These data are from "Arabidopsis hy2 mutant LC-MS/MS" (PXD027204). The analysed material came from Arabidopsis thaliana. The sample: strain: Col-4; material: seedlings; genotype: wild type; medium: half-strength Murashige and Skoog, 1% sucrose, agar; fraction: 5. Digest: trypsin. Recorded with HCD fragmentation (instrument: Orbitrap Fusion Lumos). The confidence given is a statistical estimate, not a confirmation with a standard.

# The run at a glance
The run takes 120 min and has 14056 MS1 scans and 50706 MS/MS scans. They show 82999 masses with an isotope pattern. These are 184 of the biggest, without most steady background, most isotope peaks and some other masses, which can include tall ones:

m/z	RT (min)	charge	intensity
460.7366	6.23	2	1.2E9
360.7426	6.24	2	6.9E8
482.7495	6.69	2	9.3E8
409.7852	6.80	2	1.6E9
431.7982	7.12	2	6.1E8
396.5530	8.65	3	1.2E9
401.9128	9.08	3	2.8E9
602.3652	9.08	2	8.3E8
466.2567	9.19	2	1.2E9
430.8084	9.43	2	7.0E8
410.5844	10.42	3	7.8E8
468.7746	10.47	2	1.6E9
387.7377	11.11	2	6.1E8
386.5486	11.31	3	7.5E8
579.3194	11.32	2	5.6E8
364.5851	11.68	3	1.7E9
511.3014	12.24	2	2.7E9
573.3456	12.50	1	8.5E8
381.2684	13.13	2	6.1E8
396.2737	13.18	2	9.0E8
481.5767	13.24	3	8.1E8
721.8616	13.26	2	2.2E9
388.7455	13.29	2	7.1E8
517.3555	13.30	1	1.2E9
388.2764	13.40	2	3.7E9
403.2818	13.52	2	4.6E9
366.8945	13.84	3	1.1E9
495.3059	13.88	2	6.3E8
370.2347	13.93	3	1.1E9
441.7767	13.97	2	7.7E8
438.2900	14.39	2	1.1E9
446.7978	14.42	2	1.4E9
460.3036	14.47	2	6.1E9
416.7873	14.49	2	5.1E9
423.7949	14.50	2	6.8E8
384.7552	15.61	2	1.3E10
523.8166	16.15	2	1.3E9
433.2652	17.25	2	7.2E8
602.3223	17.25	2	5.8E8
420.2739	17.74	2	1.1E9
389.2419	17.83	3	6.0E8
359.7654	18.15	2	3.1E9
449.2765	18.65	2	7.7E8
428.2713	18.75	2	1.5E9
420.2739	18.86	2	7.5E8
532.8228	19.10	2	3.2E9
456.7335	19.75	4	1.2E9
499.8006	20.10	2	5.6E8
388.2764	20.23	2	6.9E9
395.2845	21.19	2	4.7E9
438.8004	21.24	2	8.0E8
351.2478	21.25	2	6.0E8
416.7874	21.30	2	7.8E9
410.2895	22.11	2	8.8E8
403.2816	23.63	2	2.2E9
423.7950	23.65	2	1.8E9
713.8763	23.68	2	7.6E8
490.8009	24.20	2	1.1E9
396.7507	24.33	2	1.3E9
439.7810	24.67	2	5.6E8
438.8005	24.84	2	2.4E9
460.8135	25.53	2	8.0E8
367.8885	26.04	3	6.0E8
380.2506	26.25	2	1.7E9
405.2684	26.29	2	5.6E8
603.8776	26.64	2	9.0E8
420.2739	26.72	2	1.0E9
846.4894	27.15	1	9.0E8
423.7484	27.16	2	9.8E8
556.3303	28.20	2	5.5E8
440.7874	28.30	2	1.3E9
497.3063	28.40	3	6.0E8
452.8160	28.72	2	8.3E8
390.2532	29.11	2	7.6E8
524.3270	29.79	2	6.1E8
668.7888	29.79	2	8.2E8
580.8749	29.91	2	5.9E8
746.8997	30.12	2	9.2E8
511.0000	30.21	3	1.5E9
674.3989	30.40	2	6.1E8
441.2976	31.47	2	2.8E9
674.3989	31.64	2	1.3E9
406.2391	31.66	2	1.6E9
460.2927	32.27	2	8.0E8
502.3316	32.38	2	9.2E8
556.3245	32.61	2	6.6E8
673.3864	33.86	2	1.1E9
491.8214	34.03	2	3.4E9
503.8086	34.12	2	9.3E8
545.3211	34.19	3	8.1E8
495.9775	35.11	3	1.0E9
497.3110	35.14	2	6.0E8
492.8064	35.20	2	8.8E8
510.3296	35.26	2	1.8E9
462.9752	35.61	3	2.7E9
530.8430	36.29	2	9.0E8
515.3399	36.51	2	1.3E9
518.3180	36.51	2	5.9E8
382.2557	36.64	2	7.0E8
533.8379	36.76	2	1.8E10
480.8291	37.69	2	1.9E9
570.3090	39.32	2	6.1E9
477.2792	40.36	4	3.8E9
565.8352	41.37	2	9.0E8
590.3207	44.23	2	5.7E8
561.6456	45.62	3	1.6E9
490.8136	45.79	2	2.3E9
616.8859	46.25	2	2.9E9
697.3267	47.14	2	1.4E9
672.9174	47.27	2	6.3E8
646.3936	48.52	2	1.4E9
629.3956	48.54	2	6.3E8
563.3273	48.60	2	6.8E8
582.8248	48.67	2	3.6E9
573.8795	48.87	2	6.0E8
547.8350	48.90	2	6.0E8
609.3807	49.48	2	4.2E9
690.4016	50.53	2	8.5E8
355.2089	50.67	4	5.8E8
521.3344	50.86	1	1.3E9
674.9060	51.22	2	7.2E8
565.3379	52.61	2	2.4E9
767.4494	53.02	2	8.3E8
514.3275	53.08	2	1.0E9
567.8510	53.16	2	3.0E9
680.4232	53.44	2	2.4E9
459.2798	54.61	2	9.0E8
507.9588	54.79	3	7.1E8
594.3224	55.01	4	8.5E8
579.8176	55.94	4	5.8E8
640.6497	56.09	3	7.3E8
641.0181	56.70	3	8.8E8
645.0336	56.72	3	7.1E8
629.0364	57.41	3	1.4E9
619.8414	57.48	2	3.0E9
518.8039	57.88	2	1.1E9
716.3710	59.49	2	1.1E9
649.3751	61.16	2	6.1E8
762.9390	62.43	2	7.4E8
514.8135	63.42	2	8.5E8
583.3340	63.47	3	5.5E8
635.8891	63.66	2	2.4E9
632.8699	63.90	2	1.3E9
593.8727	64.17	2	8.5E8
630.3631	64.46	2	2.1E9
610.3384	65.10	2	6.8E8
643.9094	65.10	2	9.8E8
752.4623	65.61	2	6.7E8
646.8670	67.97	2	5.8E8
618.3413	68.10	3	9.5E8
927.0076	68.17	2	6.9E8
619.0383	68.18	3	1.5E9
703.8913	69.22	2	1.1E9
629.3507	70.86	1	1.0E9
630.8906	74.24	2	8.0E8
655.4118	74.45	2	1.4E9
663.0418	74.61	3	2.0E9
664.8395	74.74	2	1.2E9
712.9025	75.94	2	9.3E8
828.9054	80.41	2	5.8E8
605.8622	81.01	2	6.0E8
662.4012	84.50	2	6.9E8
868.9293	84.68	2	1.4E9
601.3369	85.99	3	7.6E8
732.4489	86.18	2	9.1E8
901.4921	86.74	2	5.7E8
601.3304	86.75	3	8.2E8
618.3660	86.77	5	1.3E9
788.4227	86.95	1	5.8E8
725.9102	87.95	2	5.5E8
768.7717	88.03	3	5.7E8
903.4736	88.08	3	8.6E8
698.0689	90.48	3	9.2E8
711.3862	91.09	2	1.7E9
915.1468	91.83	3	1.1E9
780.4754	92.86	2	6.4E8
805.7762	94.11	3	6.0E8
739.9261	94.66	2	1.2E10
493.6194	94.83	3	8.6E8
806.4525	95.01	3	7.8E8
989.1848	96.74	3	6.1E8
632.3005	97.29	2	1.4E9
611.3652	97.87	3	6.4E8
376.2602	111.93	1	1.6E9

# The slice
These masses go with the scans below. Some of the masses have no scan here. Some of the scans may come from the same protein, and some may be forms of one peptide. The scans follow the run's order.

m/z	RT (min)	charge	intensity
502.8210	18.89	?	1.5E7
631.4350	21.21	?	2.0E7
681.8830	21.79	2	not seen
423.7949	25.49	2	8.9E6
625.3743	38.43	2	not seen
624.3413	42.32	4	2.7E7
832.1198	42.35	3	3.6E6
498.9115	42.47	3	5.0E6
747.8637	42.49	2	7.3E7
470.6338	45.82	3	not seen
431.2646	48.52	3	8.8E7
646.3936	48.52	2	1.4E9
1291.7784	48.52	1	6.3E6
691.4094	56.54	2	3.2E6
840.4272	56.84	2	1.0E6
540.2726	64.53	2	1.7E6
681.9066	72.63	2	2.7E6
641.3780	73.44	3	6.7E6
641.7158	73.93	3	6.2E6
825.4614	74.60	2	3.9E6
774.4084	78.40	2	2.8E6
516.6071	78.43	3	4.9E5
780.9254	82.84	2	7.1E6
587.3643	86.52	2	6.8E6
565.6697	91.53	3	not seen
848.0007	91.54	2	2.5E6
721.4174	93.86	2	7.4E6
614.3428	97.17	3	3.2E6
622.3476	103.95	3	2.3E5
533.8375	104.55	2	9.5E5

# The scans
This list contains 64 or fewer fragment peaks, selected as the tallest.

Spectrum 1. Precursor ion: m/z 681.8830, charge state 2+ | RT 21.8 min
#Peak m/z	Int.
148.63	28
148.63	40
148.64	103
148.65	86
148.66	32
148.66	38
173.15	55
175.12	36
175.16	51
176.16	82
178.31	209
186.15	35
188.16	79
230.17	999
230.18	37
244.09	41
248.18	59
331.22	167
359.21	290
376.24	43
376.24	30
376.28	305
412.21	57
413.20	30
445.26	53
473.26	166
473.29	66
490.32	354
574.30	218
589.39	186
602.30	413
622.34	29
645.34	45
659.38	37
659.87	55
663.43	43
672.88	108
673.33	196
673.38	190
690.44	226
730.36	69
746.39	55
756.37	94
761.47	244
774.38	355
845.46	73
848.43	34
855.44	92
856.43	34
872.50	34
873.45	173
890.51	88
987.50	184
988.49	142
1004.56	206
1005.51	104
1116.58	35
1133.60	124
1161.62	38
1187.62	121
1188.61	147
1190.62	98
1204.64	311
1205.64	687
Annotated peaks:
230.17: cleaved tag
602.30: b3
774.38: b5
490.32: y2
376.28: y1
359.21: b1
761.47: y5
690.44: y4
574.30: a3
1004.56: y7
673.33: b4
589.39: y3
987.50: b7
873.45: b6
331.22: a1
473.26: b2
672.88: precursor-H2O^2
756.37: b5-H2O
855.44: b6-H2O
890.51: y6
845.46: a6
473.29: y2-NH3
746.39: a5
445.26: a2
645.34: a4
244.09: internal NE
856.43: b6-NH3
872.50: y6-H2O
Assignment: (tmt)-ENEATVNK(tmt) (highly likely, 90%)
Source protein: Phytochrome B (PHYB, P14713)

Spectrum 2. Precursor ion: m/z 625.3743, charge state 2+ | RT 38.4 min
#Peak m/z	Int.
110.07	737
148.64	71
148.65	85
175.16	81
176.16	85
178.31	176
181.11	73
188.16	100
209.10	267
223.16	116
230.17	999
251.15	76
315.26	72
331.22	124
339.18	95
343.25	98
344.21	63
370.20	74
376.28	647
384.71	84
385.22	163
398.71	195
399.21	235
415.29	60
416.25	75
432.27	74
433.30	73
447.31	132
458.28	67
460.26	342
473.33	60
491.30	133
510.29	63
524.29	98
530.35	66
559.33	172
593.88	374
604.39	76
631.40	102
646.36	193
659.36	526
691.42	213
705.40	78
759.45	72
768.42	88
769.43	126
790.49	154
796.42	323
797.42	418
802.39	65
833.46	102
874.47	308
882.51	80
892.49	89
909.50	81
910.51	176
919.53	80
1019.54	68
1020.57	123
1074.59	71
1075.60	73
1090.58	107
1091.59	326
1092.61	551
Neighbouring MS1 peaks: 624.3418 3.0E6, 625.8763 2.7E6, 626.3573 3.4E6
Annotated peaks:
230.17: cleaved tag
376.28: y1
460.26: b2
874.47: b6
691.42: y4
646.36: b4
559.33: b3
790.49: y5
491.30: y2
331.22: b1
919.53: y6
604.39: y3
432.27: a2
759.45: b5
Assignment: (tmt)-TEVSIDK(tmt) (almost certain, 99%)
Source protein: Transmembrane protein, putative (DUF2358) (At1g65230, Q8L604)

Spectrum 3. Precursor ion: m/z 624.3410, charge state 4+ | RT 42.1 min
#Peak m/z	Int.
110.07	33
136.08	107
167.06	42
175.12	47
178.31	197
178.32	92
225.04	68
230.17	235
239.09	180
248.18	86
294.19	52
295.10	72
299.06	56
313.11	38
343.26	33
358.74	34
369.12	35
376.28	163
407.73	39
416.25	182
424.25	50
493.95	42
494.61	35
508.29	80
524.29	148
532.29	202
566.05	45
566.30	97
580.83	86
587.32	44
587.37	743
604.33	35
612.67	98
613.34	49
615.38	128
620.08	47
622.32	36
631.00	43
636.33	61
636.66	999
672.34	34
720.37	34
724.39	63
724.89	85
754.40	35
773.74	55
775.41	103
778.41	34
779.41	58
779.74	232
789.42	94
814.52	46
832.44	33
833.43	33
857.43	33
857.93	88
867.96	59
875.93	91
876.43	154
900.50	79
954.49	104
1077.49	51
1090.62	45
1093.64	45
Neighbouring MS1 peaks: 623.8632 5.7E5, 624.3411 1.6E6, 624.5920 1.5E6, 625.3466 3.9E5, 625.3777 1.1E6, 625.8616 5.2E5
Annotated peaks:
636.66: b12^3
587.37: y3
230.17: cleaved tag
532.29: b9^3
416.25: b3^2
376.28: y1
524.29: b5^2
136.08: Y immonium
954.49: b12^2
789.42: b9-NH3^2
580.83: b6^2
724.89: y10^2 iso1
900.50: y6
724.39: y10^2
294.19: y3^2
620.08: precursor-NH3^4
493.95: b8^3
358.74: b2^2
832.44: y12^2
Assignment: (tmt)-K(tmt)EDTDIYRDPTDPNK(tmt) (almost certain, 99%)
Source protein: Transmembrane protein, putative (DUF2358) (At1g65230, Q8L604)

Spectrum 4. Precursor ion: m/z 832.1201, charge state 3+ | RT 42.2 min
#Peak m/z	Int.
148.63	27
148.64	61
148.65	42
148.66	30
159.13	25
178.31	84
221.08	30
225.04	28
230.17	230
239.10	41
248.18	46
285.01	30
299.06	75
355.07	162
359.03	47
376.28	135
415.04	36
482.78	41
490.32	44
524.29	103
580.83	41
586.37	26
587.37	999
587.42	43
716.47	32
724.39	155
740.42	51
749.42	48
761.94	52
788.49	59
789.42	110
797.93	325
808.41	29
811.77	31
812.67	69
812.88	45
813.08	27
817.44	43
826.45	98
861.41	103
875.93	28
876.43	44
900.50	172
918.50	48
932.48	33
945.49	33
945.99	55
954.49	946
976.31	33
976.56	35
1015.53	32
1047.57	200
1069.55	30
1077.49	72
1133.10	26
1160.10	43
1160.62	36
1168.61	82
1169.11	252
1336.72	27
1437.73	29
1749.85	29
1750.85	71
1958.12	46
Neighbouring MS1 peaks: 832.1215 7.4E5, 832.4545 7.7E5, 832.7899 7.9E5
Same neutral mass as scan 3, at another charge and at about the same time. Shared peaks include scan 3's b5^2, b6^2, b12^2, y1, y3, y6 and y10^2.
Annotated peaks:
587.37: y3
954.49: b12^2
797.93: b9^2
230.17: cleaved tag
1047.57: b5
900.50: y6
724.39: y10^2
376.28: y1
789.42: b9-NH3^2
524.29: b5^2
826.45: precursor-NH3^3
945.99: b12-NH3^2
740.42: b8^2
490.32: y2
580.83: b6^2
945.49: b12-H2O^2
1015.53: y7
716.47: b2
Assignment: (tmt)-K(tmt)EDTDIYRDPTDPNK(tmt) (almost certain, 99%)
Source protein: Transmembrane protein, putative (DUF2358) (At1g65230, Q8L604)

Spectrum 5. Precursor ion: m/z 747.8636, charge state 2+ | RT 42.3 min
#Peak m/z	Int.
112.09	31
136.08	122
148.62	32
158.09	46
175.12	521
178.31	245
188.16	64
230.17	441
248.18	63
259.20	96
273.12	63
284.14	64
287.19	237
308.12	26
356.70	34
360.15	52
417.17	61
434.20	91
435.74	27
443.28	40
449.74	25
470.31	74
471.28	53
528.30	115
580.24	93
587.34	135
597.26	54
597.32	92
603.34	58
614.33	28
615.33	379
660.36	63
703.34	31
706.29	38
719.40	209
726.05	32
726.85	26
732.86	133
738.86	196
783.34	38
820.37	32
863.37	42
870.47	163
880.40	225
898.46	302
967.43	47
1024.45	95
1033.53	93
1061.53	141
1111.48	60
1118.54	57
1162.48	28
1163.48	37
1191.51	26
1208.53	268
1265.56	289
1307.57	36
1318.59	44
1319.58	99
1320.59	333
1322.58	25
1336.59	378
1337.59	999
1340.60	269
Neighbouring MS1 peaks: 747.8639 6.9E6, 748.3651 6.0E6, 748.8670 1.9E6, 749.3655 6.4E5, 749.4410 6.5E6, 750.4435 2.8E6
Annotated peaks:
175.12: y1
230.17: cleaved tag
615.33: b5
898.46: b7
1208.53: y11
287.19: b1
880.40: y7
738.86: precursor-H2O^2
870.47: a7
1061.53: b8
587.34: a5
136.08: Y immonium
528.30: b4
259.20: a1
1024.45: y9
580.24: y5-NH3
1033.53: a8
597.32: b5-H2O
434.20: y4
284.14: internal PW
273.12: y2-NH3
417.17: y4-NH3
1111.48: y10
1118.54: b9
597.26: y5
471.28: b3
360.15: y3-NH3
967.43: y8
158.09: y1-NH3
863.37: y7-NH3
443.28: a3
783.34: y6
706.29: internal PWYGSD
112.09: R-NH3 immonium
308.12: internal YGS
1191.51: y11-NH3
Assignment: (tmt)-GPSGSPWYGSDR (almost certain, 99%)
Source protein: Chlorophyll a-b binding protein 2, chloroplastic (LHCB1.1, P0CJ48) (or a close relative)

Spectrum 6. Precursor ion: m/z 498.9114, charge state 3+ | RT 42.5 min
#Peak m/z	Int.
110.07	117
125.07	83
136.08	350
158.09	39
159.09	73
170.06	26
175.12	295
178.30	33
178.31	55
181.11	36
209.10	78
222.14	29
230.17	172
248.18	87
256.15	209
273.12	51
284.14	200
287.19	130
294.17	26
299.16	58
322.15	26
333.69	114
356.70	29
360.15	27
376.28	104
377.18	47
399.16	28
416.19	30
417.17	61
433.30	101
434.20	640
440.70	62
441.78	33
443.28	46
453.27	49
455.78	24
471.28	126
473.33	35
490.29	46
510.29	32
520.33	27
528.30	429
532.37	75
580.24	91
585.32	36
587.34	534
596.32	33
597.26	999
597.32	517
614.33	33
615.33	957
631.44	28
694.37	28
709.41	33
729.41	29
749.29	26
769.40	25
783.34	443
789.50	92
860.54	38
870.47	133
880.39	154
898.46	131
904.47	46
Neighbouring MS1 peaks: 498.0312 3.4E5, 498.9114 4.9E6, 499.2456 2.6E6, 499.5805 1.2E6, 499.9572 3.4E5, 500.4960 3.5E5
The same neutral mass as scan 5, in a different charge state and at about the same time. Shared peaks include scan 5's b4, b5, b7, y1, y4, y5, y6 and y7.
Annotated peaks:
597.26: y5
615.33: b5
434.20: y4
587.34: a5
597.32: b5-H2O
783.34: y6
528.30: b4
136.08: Y immonium
175.12: y1
256.15: internal PW-CO
284.14: internal PW
230.17: cleaved tag
880.39: y7
870.47: a7
898.46: b7
287.19: b1
471.28: b3
580.24: y5-NH3
159.09: W immonium
440.70: y7^2
417.17: y4-NH3
273.12: y2-NH3
453.27: b3-H2O
377.18: y3
443.28: a3
158.09: y1-NH3
510.29: b4-H2O
416.19: y4-H2O
694.37: b6-H2O
360.15: y3-NH3
Assignment: (tmt)-GPSGSPWYGSDR (almost certain, 99%)
Source protein: Chlorophyll a-b binding protein 2, chloroplastic (LHCB1.1, P0CJ48) (or a close relative)

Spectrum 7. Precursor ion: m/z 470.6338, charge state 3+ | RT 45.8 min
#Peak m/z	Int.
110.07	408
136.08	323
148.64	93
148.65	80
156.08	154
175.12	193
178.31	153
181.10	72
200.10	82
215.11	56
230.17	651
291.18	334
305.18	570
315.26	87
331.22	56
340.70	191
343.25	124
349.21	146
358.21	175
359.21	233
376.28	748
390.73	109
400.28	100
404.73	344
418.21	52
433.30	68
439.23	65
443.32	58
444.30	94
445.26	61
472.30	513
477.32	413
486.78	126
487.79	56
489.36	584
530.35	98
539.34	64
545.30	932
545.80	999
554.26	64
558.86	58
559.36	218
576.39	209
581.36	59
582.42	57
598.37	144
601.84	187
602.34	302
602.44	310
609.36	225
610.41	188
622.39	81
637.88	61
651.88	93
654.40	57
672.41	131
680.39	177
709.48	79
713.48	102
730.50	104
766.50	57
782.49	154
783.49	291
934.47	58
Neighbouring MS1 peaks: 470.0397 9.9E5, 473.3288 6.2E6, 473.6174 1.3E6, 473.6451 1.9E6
Annotated peaks:
376.28: y1
230.17: cleaved tag
489.36: y2
305.18: b3^2
472.30: b2
110.07: H immonium
404.73: b5^2
602.44: y3
359.21: b1
609.36: b3
340.70: b4^2
680.39: b4
730.50: y4
713.48: y4-NH3
444.30: a2
581.36: a3
331.22: a1
Assignment: (tmt)-EIHAQILK(tmt) (highly likely, 85%) / (tmt)-ELHAQIIK(tmt) (less likely, 15%)
Mass alone cannot separate the I and L versions.
Source protein: hypothetical protein (AT9943_LOCUS11016, A0A7G2EKM6) (or a close relative)
Likely also present: (tmt)-IGPLVGR (2+, m/z 470.81): y1 175.12, b2 400.28, y6 598.37, b4 610.41, b5 709.48, b6 766.50

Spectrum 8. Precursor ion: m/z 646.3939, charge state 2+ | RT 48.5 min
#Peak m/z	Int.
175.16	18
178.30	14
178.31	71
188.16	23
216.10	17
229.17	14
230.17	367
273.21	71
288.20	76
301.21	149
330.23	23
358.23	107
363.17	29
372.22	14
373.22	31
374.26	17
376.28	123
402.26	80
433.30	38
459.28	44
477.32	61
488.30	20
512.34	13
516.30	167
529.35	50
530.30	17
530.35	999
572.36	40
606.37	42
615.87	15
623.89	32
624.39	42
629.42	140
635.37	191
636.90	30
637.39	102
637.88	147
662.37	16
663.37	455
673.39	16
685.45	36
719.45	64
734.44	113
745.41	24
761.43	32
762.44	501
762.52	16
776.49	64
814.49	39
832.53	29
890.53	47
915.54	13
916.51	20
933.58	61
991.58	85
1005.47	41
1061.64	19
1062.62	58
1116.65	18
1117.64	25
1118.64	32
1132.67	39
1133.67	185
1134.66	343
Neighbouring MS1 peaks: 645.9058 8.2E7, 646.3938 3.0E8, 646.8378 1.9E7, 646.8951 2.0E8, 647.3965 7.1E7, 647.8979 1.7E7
Annotated peaks:
530.35: y3
762.44: b5
663.37: b4
230.17: cleaved tag
635.37: a4
516.30: b3
301.21: b1
637.88: precursor-NH3^2
629.42: y4
376.28: y1
734.44: a5
637.39: precursor-H2O^2
991.58: y7
402.26: b2
273.21: a1
776.49: y5
890.53: y6
433.30: y2
363.17: internal TNF
745.41: b5-NH3
916.51: b7
488.30: a3
374.26: a2
216.10: internal TN
512.34: y3-H2O
Assignment: (tmt)-ATNFVPGK(tmt) (almost certain, 99%)
Source protein: Chlorophyll a-b binding protein 2, chloroplastic (LHCB1.1, P0CJ48) (or a close relative)

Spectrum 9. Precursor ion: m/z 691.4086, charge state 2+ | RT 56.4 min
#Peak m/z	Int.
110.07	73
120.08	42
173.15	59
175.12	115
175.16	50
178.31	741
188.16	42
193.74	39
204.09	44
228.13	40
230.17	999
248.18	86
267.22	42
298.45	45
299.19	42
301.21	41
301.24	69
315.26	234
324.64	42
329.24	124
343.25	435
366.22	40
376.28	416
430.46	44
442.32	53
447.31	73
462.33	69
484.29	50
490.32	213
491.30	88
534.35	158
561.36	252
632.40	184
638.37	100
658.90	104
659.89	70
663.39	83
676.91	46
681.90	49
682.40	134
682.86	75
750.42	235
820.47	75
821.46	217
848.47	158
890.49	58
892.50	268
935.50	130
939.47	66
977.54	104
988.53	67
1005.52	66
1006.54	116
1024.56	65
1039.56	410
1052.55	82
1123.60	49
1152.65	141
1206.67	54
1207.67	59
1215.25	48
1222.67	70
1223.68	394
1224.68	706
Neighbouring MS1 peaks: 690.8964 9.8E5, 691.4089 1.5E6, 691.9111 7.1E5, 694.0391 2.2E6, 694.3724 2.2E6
Annotated peaks:
230.17: cleaved tag
343.25: b1
376.28: y1
1039.56: y8
892.50: y7
561.36: b3
750.42: y5
315.26: a1
821.46: y6
490.32: b2
632.40: b4
534.35: y3
848.47: b6
682.40: precursor-H2O^2
935.50: b7
1006.54: b8
663.39: y4
447.31: y2
462.33: a2
988.53: b8-H2O
120.08: F immonium
Assignment: (tmt)-LFAASESAK(tmt) (almost certain, 99%)
Source protein: Transmembrane protein, putative (DUF2358) (At1g65230, Q8L604)

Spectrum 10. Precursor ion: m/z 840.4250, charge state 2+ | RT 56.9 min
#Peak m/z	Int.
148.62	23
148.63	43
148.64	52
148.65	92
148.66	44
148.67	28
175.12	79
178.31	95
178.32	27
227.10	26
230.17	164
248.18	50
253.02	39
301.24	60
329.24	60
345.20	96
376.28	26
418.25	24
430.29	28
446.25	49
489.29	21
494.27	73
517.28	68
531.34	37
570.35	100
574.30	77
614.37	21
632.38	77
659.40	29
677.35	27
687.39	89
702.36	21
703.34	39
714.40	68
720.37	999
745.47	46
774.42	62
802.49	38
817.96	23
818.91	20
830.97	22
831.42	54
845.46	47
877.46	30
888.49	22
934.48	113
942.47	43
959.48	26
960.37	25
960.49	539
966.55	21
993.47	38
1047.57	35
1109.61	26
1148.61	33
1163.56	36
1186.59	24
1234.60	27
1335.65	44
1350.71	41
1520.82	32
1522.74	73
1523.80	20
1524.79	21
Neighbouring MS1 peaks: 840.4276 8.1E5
Annotated peaks:
720.37: y6
960.49: b8
230.17: cleaved tag
345.20: b1
687.39: b5
175.12: y1
574.30: b4
494.27: y4
517.28: b3
774.42: b6
831.42: precursor-H2O^2
446.25: b2
845.46: b7
1335.65: y13
942.47: b8-H2O
703.34: y6-NH3
993.47: y9
1163.56: y11
1234.60: y12
227.10: internal PE
418.25: a2
1186.59: b10
702.36: y6-H2O
489.29: a3
Assignment: (tmt)-DTAGLSADPETFAR (almost certain, 99%)
Source protein: Chlorophyll a-b binding protein 2, chloroplastic (LHCB1.1, P0CJ48) (or a close relative)

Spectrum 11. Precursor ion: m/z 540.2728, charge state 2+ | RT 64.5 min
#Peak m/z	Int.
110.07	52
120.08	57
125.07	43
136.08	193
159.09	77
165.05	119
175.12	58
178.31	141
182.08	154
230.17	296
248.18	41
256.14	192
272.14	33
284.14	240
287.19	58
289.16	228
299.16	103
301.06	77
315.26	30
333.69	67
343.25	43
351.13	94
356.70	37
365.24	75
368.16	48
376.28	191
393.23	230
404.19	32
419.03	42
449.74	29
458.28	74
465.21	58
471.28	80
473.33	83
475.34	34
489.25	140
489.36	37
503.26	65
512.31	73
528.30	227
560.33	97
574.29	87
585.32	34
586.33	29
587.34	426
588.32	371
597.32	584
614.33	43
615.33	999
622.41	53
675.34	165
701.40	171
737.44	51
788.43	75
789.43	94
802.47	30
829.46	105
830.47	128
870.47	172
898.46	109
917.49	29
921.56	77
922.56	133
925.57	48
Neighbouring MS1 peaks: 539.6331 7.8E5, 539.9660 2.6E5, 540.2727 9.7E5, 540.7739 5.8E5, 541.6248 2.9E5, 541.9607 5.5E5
Relative to scan 6, this peptide measures about 415.18 Da lighter. The peaks in common include that scan's b1, b3, b4, b5 and b7. Moved by the same mass: scan 6's y5 to 182.08 (y1 here), y6 to 368.16 (y2 here), y7 to 465.21 (y3 here).
Annotated peaks:
615.33: b5
597.32: b5-H2O
587.34: a5
230.17: cleaved tag
528.30: b4
136.08: Y immonium
870.47: a7
182.08: y1
898.46: b7
471.28: b3
159.09: W immonium
465.21: y3
287.19: b1
368.16: y2
Assignment: (tmt)-GPSGSPWY (almost certain, 99%)
Source protein: Chlorophyll a-b binding protein 2, chloroplastic (LHCB1.1, P0CJ48) (or a close relative)

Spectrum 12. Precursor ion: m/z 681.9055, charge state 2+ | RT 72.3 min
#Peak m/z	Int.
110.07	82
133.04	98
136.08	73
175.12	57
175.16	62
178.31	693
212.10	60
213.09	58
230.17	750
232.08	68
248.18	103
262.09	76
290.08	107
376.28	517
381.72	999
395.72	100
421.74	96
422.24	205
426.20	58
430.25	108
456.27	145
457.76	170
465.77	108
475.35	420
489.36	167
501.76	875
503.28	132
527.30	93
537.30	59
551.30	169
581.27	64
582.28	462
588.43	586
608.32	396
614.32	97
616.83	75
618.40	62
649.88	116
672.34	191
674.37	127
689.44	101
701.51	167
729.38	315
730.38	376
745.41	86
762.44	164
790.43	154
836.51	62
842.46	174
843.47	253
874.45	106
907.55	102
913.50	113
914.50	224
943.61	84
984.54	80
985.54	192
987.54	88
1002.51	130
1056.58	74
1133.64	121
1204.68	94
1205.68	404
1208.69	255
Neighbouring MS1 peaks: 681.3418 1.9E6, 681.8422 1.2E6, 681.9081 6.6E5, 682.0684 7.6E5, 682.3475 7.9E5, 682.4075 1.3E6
Annotated peaks:
230.17: cleaved tag
376.28: y1
489.36: y2
456.27: b2
674.37: b4
874.45: b6
907.55: y6
689.44: y4
527.30: b3
987.54: b7
745.41: b5
618.40: y3
836.51: y5
Assignment: (tmt)-PEAFAELK(tmt) (highly likely, 90%)
Source protein: Chlorophyll a-b binding protein 2, chloroplastic (LHCB1.1, P0CJ48) (or a close relative)

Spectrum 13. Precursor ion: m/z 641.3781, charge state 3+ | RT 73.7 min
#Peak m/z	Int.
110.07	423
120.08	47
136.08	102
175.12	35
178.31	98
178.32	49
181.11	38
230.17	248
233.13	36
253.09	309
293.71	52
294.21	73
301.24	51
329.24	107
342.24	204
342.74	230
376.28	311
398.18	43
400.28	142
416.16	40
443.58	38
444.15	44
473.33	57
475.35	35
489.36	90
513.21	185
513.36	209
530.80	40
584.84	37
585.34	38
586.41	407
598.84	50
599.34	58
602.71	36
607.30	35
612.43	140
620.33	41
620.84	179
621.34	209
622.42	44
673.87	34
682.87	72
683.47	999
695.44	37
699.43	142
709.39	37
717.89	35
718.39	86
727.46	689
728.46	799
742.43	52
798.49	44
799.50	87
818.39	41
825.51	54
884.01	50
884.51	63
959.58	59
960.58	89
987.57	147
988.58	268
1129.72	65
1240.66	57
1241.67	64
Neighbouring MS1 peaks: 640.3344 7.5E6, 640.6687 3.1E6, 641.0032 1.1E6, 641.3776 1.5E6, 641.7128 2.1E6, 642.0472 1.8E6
Annotated peaks:
683.47: y4
727.46: b5
110.07: H immonium
586.41: y3
376.28: y1
253.09: internal HD
230.17: cleaved tag
513.36: b3
342.24: y4^2
513.21: internal DPYH
987.57: b7
400.28: b2
612.43: b4
329.24: b1
136.08: Y immonium
489.36: y2
959.58: a7
293.71: y3^2
301.24: a1
798.49: y5
398.18: internal PYH
620.33: b9^2
416.16: internal YHD
Assignment: (tmt)-VALVDPYHDPPLK(tmt) (almost certain, 99%)
Source protein: Long-chain-fatty-acid--[acyl-carrier-protein] ligase AEE15, chloroplastic (AAE15, Q8W471)

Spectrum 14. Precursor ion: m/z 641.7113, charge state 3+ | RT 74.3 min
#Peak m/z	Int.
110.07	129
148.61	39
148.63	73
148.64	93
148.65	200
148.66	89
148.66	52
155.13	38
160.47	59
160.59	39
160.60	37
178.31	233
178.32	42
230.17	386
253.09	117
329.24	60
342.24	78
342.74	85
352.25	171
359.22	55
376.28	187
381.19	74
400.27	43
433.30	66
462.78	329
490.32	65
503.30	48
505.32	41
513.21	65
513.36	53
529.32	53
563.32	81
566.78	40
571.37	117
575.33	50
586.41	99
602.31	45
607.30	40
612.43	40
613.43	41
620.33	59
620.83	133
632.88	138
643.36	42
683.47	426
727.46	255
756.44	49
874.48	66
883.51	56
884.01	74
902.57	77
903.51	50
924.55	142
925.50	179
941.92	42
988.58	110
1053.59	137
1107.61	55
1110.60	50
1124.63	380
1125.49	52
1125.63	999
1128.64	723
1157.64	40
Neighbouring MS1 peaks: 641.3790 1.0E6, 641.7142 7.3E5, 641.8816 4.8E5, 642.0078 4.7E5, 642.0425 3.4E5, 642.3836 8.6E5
Annotated peaks:
1125.63: b8 iso1
683.47: y4
230.17: cleaved tag
1124.63: b8
727.46: b5
376.28: y1
620.83: b9^2 iso1
110.07: H immonium
586.41: y3
342.74: y4^2 iso1
342.24: y4^2
513.21: internal DPYH
329.24: b1
620.33: b9^2
513.36: b3
400.27: b2
613.43: b4 iso1
612.43: b4
Assignment: (tmt)-VALVDPYHDPPLK(tmt) with an M+1 precursor (almost certain, 99%)
Source protein: Long-chain-fatty-acid--[acyl-carrier-protein] ligase AEE15, chloroplastic (AAE15, Q8W471)

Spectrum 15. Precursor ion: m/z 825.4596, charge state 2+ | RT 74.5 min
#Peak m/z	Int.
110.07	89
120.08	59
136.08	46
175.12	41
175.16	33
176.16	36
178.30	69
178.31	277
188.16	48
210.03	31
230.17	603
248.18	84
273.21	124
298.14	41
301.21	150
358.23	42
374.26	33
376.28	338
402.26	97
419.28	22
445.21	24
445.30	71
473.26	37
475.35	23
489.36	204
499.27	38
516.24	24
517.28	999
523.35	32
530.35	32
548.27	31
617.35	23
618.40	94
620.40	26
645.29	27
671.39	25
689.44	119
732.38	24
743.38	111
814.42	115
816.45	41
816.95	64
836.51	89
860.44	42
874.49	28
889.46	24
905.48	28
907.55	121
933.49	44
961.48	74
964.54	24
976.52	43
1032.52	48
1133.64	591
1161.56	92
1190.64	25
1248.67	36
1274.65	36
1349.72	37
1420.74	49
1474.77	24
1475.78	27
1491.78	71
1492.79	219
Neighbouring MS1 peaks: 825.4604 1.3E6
Against scan 12, the neutral mass is about 287.11 Da heavier. The peaks in common include scan 12's y1, y2, y3, y4, y5 and y6. Shifted by that mass: that scan's b2 to 743.38 (b5 here), b3 to 814.42 (b6 here), b4 to 961.48 (b7 here), b5 to 1032.52 (b8 here), b6 to 1161.56 (b9 here).
Annotated peaks:
517.28: b3
230.17: cleaved tag
1133.64: y8
376.28: y1
489.36: y2
301.21: b1
273.21: a1
907.55: y6
689.44: y4
814.42: b6
743.38: b5
402.26: b2
618.40: y3
1161.56: b9
836.51: y5
961.48: b7
816.95: precursor-NH3^2
120.08: F immonium
1032.52: b8
933.49: a7
298.14: internal PEA
816.45: precursor-H2O^2
499.27: b3-H2O
1349.72: y10
1248.67: y9
1274.65: b10
374.26: a2
645.29: internal PEAFAE
516.24: internal PEAFA
445.21: internal PEAF
Assignment: (tmt)-ATDPEAFAELK(tmt) (almost certain, 99%)
Source protein: Chlorophyll a-b binding protein 2, chloroplastic (LHCB1.1, P0CJ48) (or a close relative)

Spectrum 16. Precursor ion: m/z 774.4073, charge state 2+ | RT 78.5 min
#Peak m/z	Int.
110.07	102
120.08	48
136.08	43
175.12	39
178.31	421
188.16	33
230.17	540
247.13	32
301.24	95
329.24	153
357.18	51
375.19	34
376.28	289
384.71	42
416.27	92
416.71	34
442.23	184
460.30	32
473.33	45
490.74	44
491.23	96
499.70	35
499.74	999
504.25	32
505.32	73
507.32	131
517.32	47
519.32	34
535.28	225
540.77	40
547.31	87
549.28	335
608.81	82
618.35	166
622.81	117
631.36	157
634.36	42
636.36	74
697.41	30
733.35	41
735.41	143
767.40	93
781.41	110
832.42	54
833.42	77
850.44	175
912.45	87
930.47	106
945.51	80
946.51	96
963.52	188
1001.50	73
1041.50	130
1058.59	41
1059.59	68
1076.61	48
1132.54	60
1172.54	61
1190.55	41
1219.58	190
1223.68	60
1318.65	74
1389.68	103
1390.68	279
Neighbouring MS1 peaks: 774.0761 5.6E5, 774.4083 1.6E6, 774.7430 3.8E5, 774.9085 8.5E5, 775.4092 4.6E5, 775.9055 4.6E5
Annotated peaks:
230.17: cleaved tag
376.28: y1
1219.58: y8
618.35: b4
329.24: b1
507.32: y2
1041.50: b7
781.41: b5
930.47: y5
301.24: a1
767.40: y4
416.27: b2
912.45: b6
547.31: b3
636.36: y3
1001.50: y6
1172.54: b8
1132.54: y7
136.08: Y immonium
519.32: a3
Assignment: (tmt)-VSMAYMEMK(tmt) (almost certain, 99%)
Source protein: Long-chain-fatty-acid--[acyl-carrier-protein] ligase AEE15, chloroplastic (AAE15, Q8W471)
Likely also present: (tmt)-SSLNHDDVFILDTEEK(tmt) (3+, m/z 774.07): y2 505.32, b3 517.32, b4 631.36, y3 634.36, y4 735.41, y5 850.44, y6 963.52, y7 1076.61, y8 1223.68

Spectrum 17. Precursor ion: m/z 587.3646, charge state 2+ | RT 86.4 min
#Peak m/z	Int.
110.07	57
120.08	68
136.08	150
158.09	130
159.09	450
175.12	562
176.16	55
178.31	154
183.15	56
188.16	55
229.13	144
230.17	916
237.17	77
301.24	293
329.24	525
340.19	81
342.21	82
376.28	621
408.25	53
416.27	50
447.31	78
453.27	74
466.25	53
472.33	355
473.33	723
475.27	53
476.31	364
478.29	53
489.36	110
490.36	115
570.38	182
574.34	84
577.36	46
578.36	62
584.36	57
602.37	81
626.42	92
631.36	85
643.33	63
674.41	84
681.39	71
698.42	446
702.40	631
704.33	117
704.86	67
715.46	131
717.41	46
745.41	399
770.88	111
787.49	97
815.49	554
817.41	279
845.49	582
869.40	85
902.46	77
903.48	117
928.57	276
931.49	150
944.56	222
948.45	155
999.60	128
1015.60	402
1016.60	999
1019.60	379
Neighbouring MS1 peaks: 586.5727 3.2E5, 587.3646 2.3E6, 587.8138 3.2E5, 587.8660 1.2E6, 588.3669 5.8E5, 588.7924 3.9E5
Annotated peaks:
230.17: cleaved tag
702.40: b4
845.49: y7
175.12: y1
815.49: b5
329.24: b1
698.42: y6
476.31: b2
472.33: y4
301.24: a1
928.57: b6
229.13: y2-NH3
158.09: y1-NH3
787.49: a5
674.41: a4
342.21: y3-NH3
340.19: internal PEL
453.27: internal PELL
681.39: y6-NH3
120.08: F immonium
578.36: precursor-H2O^2
Assignment: (tmt)-VFPELLAR (almost certain, 99%)
Source protein: Chlorophyll a-b binding protein 2, chloroplastic (LHCB1.1, P0CJ48) (or a close relative)

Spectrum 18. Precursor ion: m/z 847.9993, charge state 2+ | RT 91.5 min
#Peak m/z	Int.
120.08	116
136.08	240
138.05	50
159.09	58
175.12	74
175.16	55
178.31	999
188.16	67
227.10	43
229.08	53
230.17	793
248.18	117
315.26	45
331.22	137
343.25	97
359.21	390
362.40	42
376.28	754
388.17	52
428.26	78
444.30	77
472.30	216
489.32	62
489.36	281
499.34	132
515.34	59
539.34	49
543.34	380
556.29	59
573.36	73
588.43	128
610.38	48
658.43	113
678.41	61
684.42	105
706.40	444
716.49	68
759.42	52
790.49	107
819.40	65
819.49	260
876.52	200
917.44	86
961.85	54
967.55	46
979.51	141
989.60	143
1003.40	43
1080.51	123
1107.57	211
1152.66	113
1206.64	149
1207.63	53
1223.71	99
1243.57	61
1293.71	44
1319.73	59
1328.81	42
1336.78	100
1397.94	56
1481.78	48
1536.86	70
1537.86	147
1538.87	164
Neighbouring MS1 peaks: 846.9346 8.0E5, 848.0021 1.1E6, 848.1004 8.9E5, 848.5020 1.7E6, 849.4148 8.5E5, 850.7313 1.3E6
Annotated peaks:
230.17: cleaved tag
376.28: y1
706.40: b4
359.21: b1
543.34: b3
489.36: y2
819.49: b5
136.08: Y immonium
472.30: b2
1107.57: b7
876.52: y5
1206.64: b8
989.60: y6
979.51: b6
331.22: a1
588.43: y3
1152.66: y7
1336.78: y9
1223.71: y8
444.30: a2
716.49: y4
678.41: a4
1319.73: b9
515.34: a3
388.17: internal C(cam)QV
Assignment: (tmt)-ELAYIC(cam)QVIK(tmt) (almost certain, 99%)
Source protein: Phytochrome B (PHYB, P14713)

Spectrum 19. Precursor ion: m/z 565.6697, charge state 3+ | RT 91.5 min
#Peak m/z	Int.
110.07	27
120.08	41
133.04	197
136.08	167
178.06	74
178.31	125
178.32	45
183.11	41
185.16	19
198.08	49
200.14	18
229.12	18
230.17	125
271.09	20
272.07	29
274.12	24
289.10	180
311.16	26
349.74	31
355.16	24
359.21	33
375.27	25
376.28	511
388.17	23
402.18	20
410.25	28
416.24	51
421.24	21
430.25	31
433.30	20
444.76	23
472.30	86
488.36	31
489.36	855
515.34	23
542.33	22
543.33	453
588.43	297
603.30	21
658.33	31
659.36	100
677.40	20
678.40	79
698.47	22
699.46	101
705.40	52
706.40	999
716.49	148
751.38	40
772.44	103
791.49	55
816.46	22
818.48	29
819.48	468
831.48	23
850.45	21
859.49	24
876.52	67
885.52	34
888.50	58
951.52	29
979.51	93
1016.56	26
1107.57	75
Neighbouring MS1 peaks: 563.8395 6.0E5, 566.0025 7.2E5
Same neutral mass as scan 18, in a different charge state and at about the same time. Shared peaks include scan 18's b5, b6, b7, y1, y2, y3, y4 and y5.
Annotated peaks:
706.40: b4
489.36: y2
376.28: y1
819.48: b5
543.33: b3
588.43: y3
133.04: C(cam) immonium
289.10: internal C(cam)Q
136.08: Y immonium
716.49: y4
230.17: cleaved tag
699.46: y4-NH3
979.51: b6
472.30: b2
678.40: a4
1107.57: b7
876.52: y5
791.49: a5
359.21: b1
430.25: y5-NH3^2
951.52: a6
274.12: internal IC(cam)
859.49: y5-NH3
515.34: a3
388.17: internal C(cam)QV
698.47: y4-H2O
402.18: internal IC(cam)Q
Assignment: (tmt)-ELAYIC(cam)QVIK(tmt) (almost certain, 99%)
Source protein: Phytochrome B (PHYB, P14713)

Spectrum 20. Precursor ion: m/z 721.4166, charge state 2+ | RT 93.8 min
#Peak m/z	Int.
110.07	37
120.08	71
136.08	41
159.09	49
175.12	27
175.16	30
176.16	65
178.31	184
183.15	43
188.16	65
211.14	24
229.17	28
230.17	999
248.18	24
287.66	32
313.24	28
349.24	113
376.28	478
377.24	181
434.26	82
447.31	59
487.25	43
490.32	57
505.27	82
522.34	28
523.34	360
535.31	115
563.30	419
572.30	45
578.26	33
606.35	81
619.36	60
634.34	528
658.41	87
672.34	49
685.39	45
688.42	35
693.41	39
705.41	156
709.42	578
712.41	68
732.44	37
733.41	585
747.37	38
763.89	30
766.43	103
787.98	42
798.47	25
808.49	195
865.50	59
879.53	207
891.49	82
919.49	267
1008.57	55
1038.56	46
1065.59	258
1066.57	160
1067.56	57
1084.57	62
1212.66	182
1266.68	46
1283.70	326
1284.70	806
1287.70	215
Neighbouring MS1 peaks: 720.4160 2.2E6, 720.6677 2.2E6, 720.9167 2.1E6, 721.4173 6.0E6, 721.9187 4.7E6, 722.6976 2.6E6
Annotated peaks:
230.17: cleaved tag
733.41: b5
709.42: y3
634.34: b4
376.28: y1
563.30: b3
523.34: y2
919.49: b6
1065.59: y7
879.53: y5
808.49: y4
377.24: b1
705.41: a5
535.31: a3
349.24: a1
434.26: b2
891.49: a6
606.35: a4
120.08: F immonium
712.41: precursor-H2O^2
1008.57: y6
159.09: W immonium
Assignment: (tmt)-FGEAVWFK(tmt) (almost certain, 99%)
Source protein: Chlorophyll a-b binding protein 2, chloroplastic (LHCB1.1, P0CJ48) (or a close relative)

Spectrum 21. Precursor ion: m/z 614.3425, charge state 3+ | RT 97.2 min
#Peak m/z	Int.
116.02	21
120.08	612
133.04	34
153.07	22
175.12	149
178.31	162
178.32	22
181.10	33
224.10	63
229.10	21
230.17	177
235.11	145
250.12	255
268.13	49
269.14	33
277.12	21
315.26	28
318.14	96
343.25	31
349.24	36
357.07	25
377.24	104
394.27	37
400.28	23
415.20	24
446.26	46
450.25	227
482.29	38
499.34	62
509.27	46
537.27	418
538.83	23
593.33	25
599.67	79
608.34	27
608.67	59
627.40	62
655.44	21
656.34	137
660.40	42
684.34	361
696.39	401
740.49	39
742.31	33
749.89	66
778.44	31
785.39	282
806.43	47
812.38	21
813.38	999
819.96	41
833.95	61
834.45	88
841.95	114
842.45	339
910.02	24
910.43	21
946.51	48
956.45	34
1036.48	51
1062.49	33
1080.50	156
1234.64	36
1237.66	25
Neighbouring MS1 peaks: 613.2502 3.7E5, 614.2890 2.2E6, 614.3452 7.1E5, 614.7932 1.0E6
Annotated peaks: no assignments
Assignment: unidentified

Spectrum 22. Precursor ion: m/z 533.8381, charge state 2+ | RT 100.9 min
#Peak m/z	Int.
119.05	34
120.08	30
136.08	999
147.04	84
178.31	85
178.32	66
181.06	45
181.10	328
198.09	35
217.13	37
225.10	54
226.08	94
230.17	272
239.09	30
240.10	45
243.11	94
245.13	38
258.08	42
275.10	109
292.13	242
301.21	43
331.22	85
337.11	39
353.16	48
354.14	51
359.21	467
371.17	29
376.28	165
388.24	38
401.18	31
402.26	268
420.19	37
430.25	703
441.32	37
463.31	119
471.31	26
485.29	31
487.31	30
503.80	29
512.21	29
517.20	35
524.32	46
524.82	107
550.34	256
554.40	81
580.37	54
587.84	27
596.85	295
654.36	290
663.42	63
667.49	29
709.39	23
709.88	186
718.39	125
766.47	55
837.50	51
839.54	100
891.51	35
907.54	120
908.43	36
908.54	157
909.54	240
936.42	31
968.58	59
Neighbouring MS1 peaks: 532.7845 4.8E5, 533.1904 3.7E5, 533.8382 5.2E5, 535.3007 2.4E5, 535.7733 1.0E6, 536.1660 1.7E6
Annotated peaks: no assignments
Assignment: no peptide assigned

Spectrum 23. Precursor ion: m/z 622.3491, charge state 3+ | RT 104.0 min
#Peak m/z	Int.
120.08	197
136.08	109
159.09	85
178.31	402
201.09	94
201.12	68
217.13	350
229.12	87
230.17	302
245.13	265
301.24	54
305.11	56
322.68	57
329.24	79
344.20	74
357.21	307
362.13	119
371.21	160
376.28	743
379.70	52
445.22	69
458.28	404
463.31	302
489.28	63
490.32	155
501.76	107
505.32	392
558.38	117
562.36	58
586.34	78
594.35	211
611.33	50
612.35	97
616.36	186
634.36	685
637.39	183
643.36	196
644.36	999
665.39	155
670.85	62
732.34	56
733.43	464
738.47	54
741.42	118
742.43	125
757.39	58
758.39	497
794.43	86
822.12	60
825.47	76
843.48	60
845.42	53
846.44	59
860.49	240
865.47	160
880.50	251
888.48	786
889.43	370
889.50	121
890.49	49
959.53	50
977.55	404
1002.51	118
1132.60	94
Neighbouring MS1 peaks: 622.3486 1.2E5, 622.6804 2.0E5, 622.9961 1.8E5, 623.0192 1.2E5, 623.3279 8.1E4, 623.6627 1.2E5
Annotated peaks:
644.36: b3
888.48: b5
376.28: y1
634.36: y3
733.43: y4
458.28: b2
977.55: y6
505.32: y2
217.13: internal PF-CO
230.17: cleaved tag
245.13: internal PF
880.50: y5
860.49: a5
120.08: F immonium
741.42: b4
1132.60: b7
229.12: internal VE
159.09: W immonium
329.24: b1
344.20: internal PFV
201.12: internal VE-CO
489.28: y6^2
301.24: a1
959.53: y6-H2O
Assignment: (tmt)-VEWPFPFVEEK(tmt) (almost certain, 99%)
Source protein: Hydroxyproline O-galactosyltransferase GALT5 (GALT5, Q8RX55)

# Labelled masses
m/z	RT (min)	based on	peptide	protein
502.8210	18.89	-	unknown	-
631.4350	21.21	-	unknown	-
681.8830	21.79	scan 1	(tmt)-ENEATVNK(tmt)	PHYB
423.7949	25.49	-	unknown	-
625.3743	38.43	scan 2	(tmt)-TEVSIDK(tmt)	Transmembrane protein, putative (DUF2358) (Q8L604)
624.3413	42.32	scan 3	(tmt)-K(tmt)EDTDIYRDPTDPNK(tmt)	Transmembrane protein, putative (DUF2358) (Q8L604)
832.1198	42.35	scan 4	(tmt)-K(tmt)EDTDIYRDPTDPNK(tmt)	Transmembrane protein, putative (DUF2358) (Q8L604)
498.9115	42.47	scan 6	(tmt)-GPSGSPWYGSDR	LHCB1.1 (or a close relative)
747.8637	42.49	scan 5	(tmt)-GPSGSPWYGSDR	LHCB1.1 (or a close relative)
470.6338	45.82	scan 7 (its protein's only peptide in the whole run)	(tmt)-EIHAQILK(tmt)	hypothetical protein (A0A7G2EKM6) (or a close relative) (rests on one peptide)
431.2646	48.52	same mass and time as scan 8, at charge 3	(tmt)-ATNFVPGK(tmt)	LHCB1.1 (or a close relative)
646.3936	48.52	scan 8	(tmt)-ATNFVPGK(tmt)	LHCB1.1 (or a close relative)
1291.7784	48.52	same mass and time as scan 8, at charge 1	(tmt)-ATNFVPGK(tmt)	LHCB1.1 (or a close relative)
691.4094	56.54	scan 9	(tmt)-LFAASESAK(tmt)	Transmembrane protein, putative (DUF2358) (Q8L604)
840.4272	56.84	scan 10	(tmt)-DTAGLSADPETFAR	LHCB1.1 (or a close relative)
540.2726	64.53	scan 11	(tmt)-GPSGSPWY	LHCB1.1 (or a close relative)
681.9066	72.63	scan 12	(tmt)-PEAFAELK(tmt)	LHCB1.1 (or a close relative)
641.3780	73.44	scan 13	(tmt)-VALVDPYHDPPLK(tmt)	AAE15
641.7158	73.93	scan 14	(tmt)-VALVDPYHDPPLK(tmt) with an M+1 precursor	AAE15
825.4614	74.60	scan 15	(tmt)-ATDPEAFAELK(tmt)	LHCB1.1 (or a close relative)
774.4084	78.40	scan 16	(tmt)-VSMAYMEMK(tmt)	AAE15
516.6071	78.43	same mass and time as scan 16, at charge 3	(tmt)-VSMAYMEMK(tmt)	AAE15
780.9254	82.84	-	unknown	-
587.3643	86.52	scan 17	(tmt)-VFPELLAR	LHCB1.1 (or a close relative)
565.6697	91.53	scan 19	(tmt)-ELAYIC(cam)QVIK(tmt)	PHYB
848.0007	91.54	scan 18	(tmt)-ELAYIC(cam)QVIK(tmt)	PHYB
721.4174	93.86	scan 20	(tmt)-FGEAVWFK(tmt)	LHCB1.1 (or a close relative)
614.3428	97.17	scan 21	unknown	-
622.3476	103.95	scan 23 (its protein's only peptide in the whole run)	(tmt)-VEWPFPFVEEK(tmt)	GALT5 (rests on one peptide)
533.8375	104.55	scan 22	unknown	-

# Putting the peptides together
- Scans 1, 18 and 19: 2 peptides of Phytochrome B (PHYB, P14713). These scans cover residues 707-714 and 931-940 of its 1172 residues.
- Scans 2, 3, 4 and 9: 3 peptides of Transmembrane protein, putative (DUF2358) (At1g65230, Q8L604). These scans cover residues 46-52, 214-222 and 239-253 of its 286 residues.
- Scans 5, 6, 8, 10, 11, 12, 15, 17 and 20: 8 peptides of Chlorophyll a-b binding protein 2, chloroplastic (LHCB1.1, P0CJ48). These scans cover residues 44-55, 81-94, 114-121, 126-133, 202-212 and 260-267 of its 267 residues. Each could also come from a close relative.
- Scans 13, 14 and 16: 2 peptides of Long-chain-fatty-acid--[acyl-carrier-protein] ligase AEE15, chloroplastic (AAE15, Q8W471). These scans cover residues 114-126 and 403-411 of its 727 residues.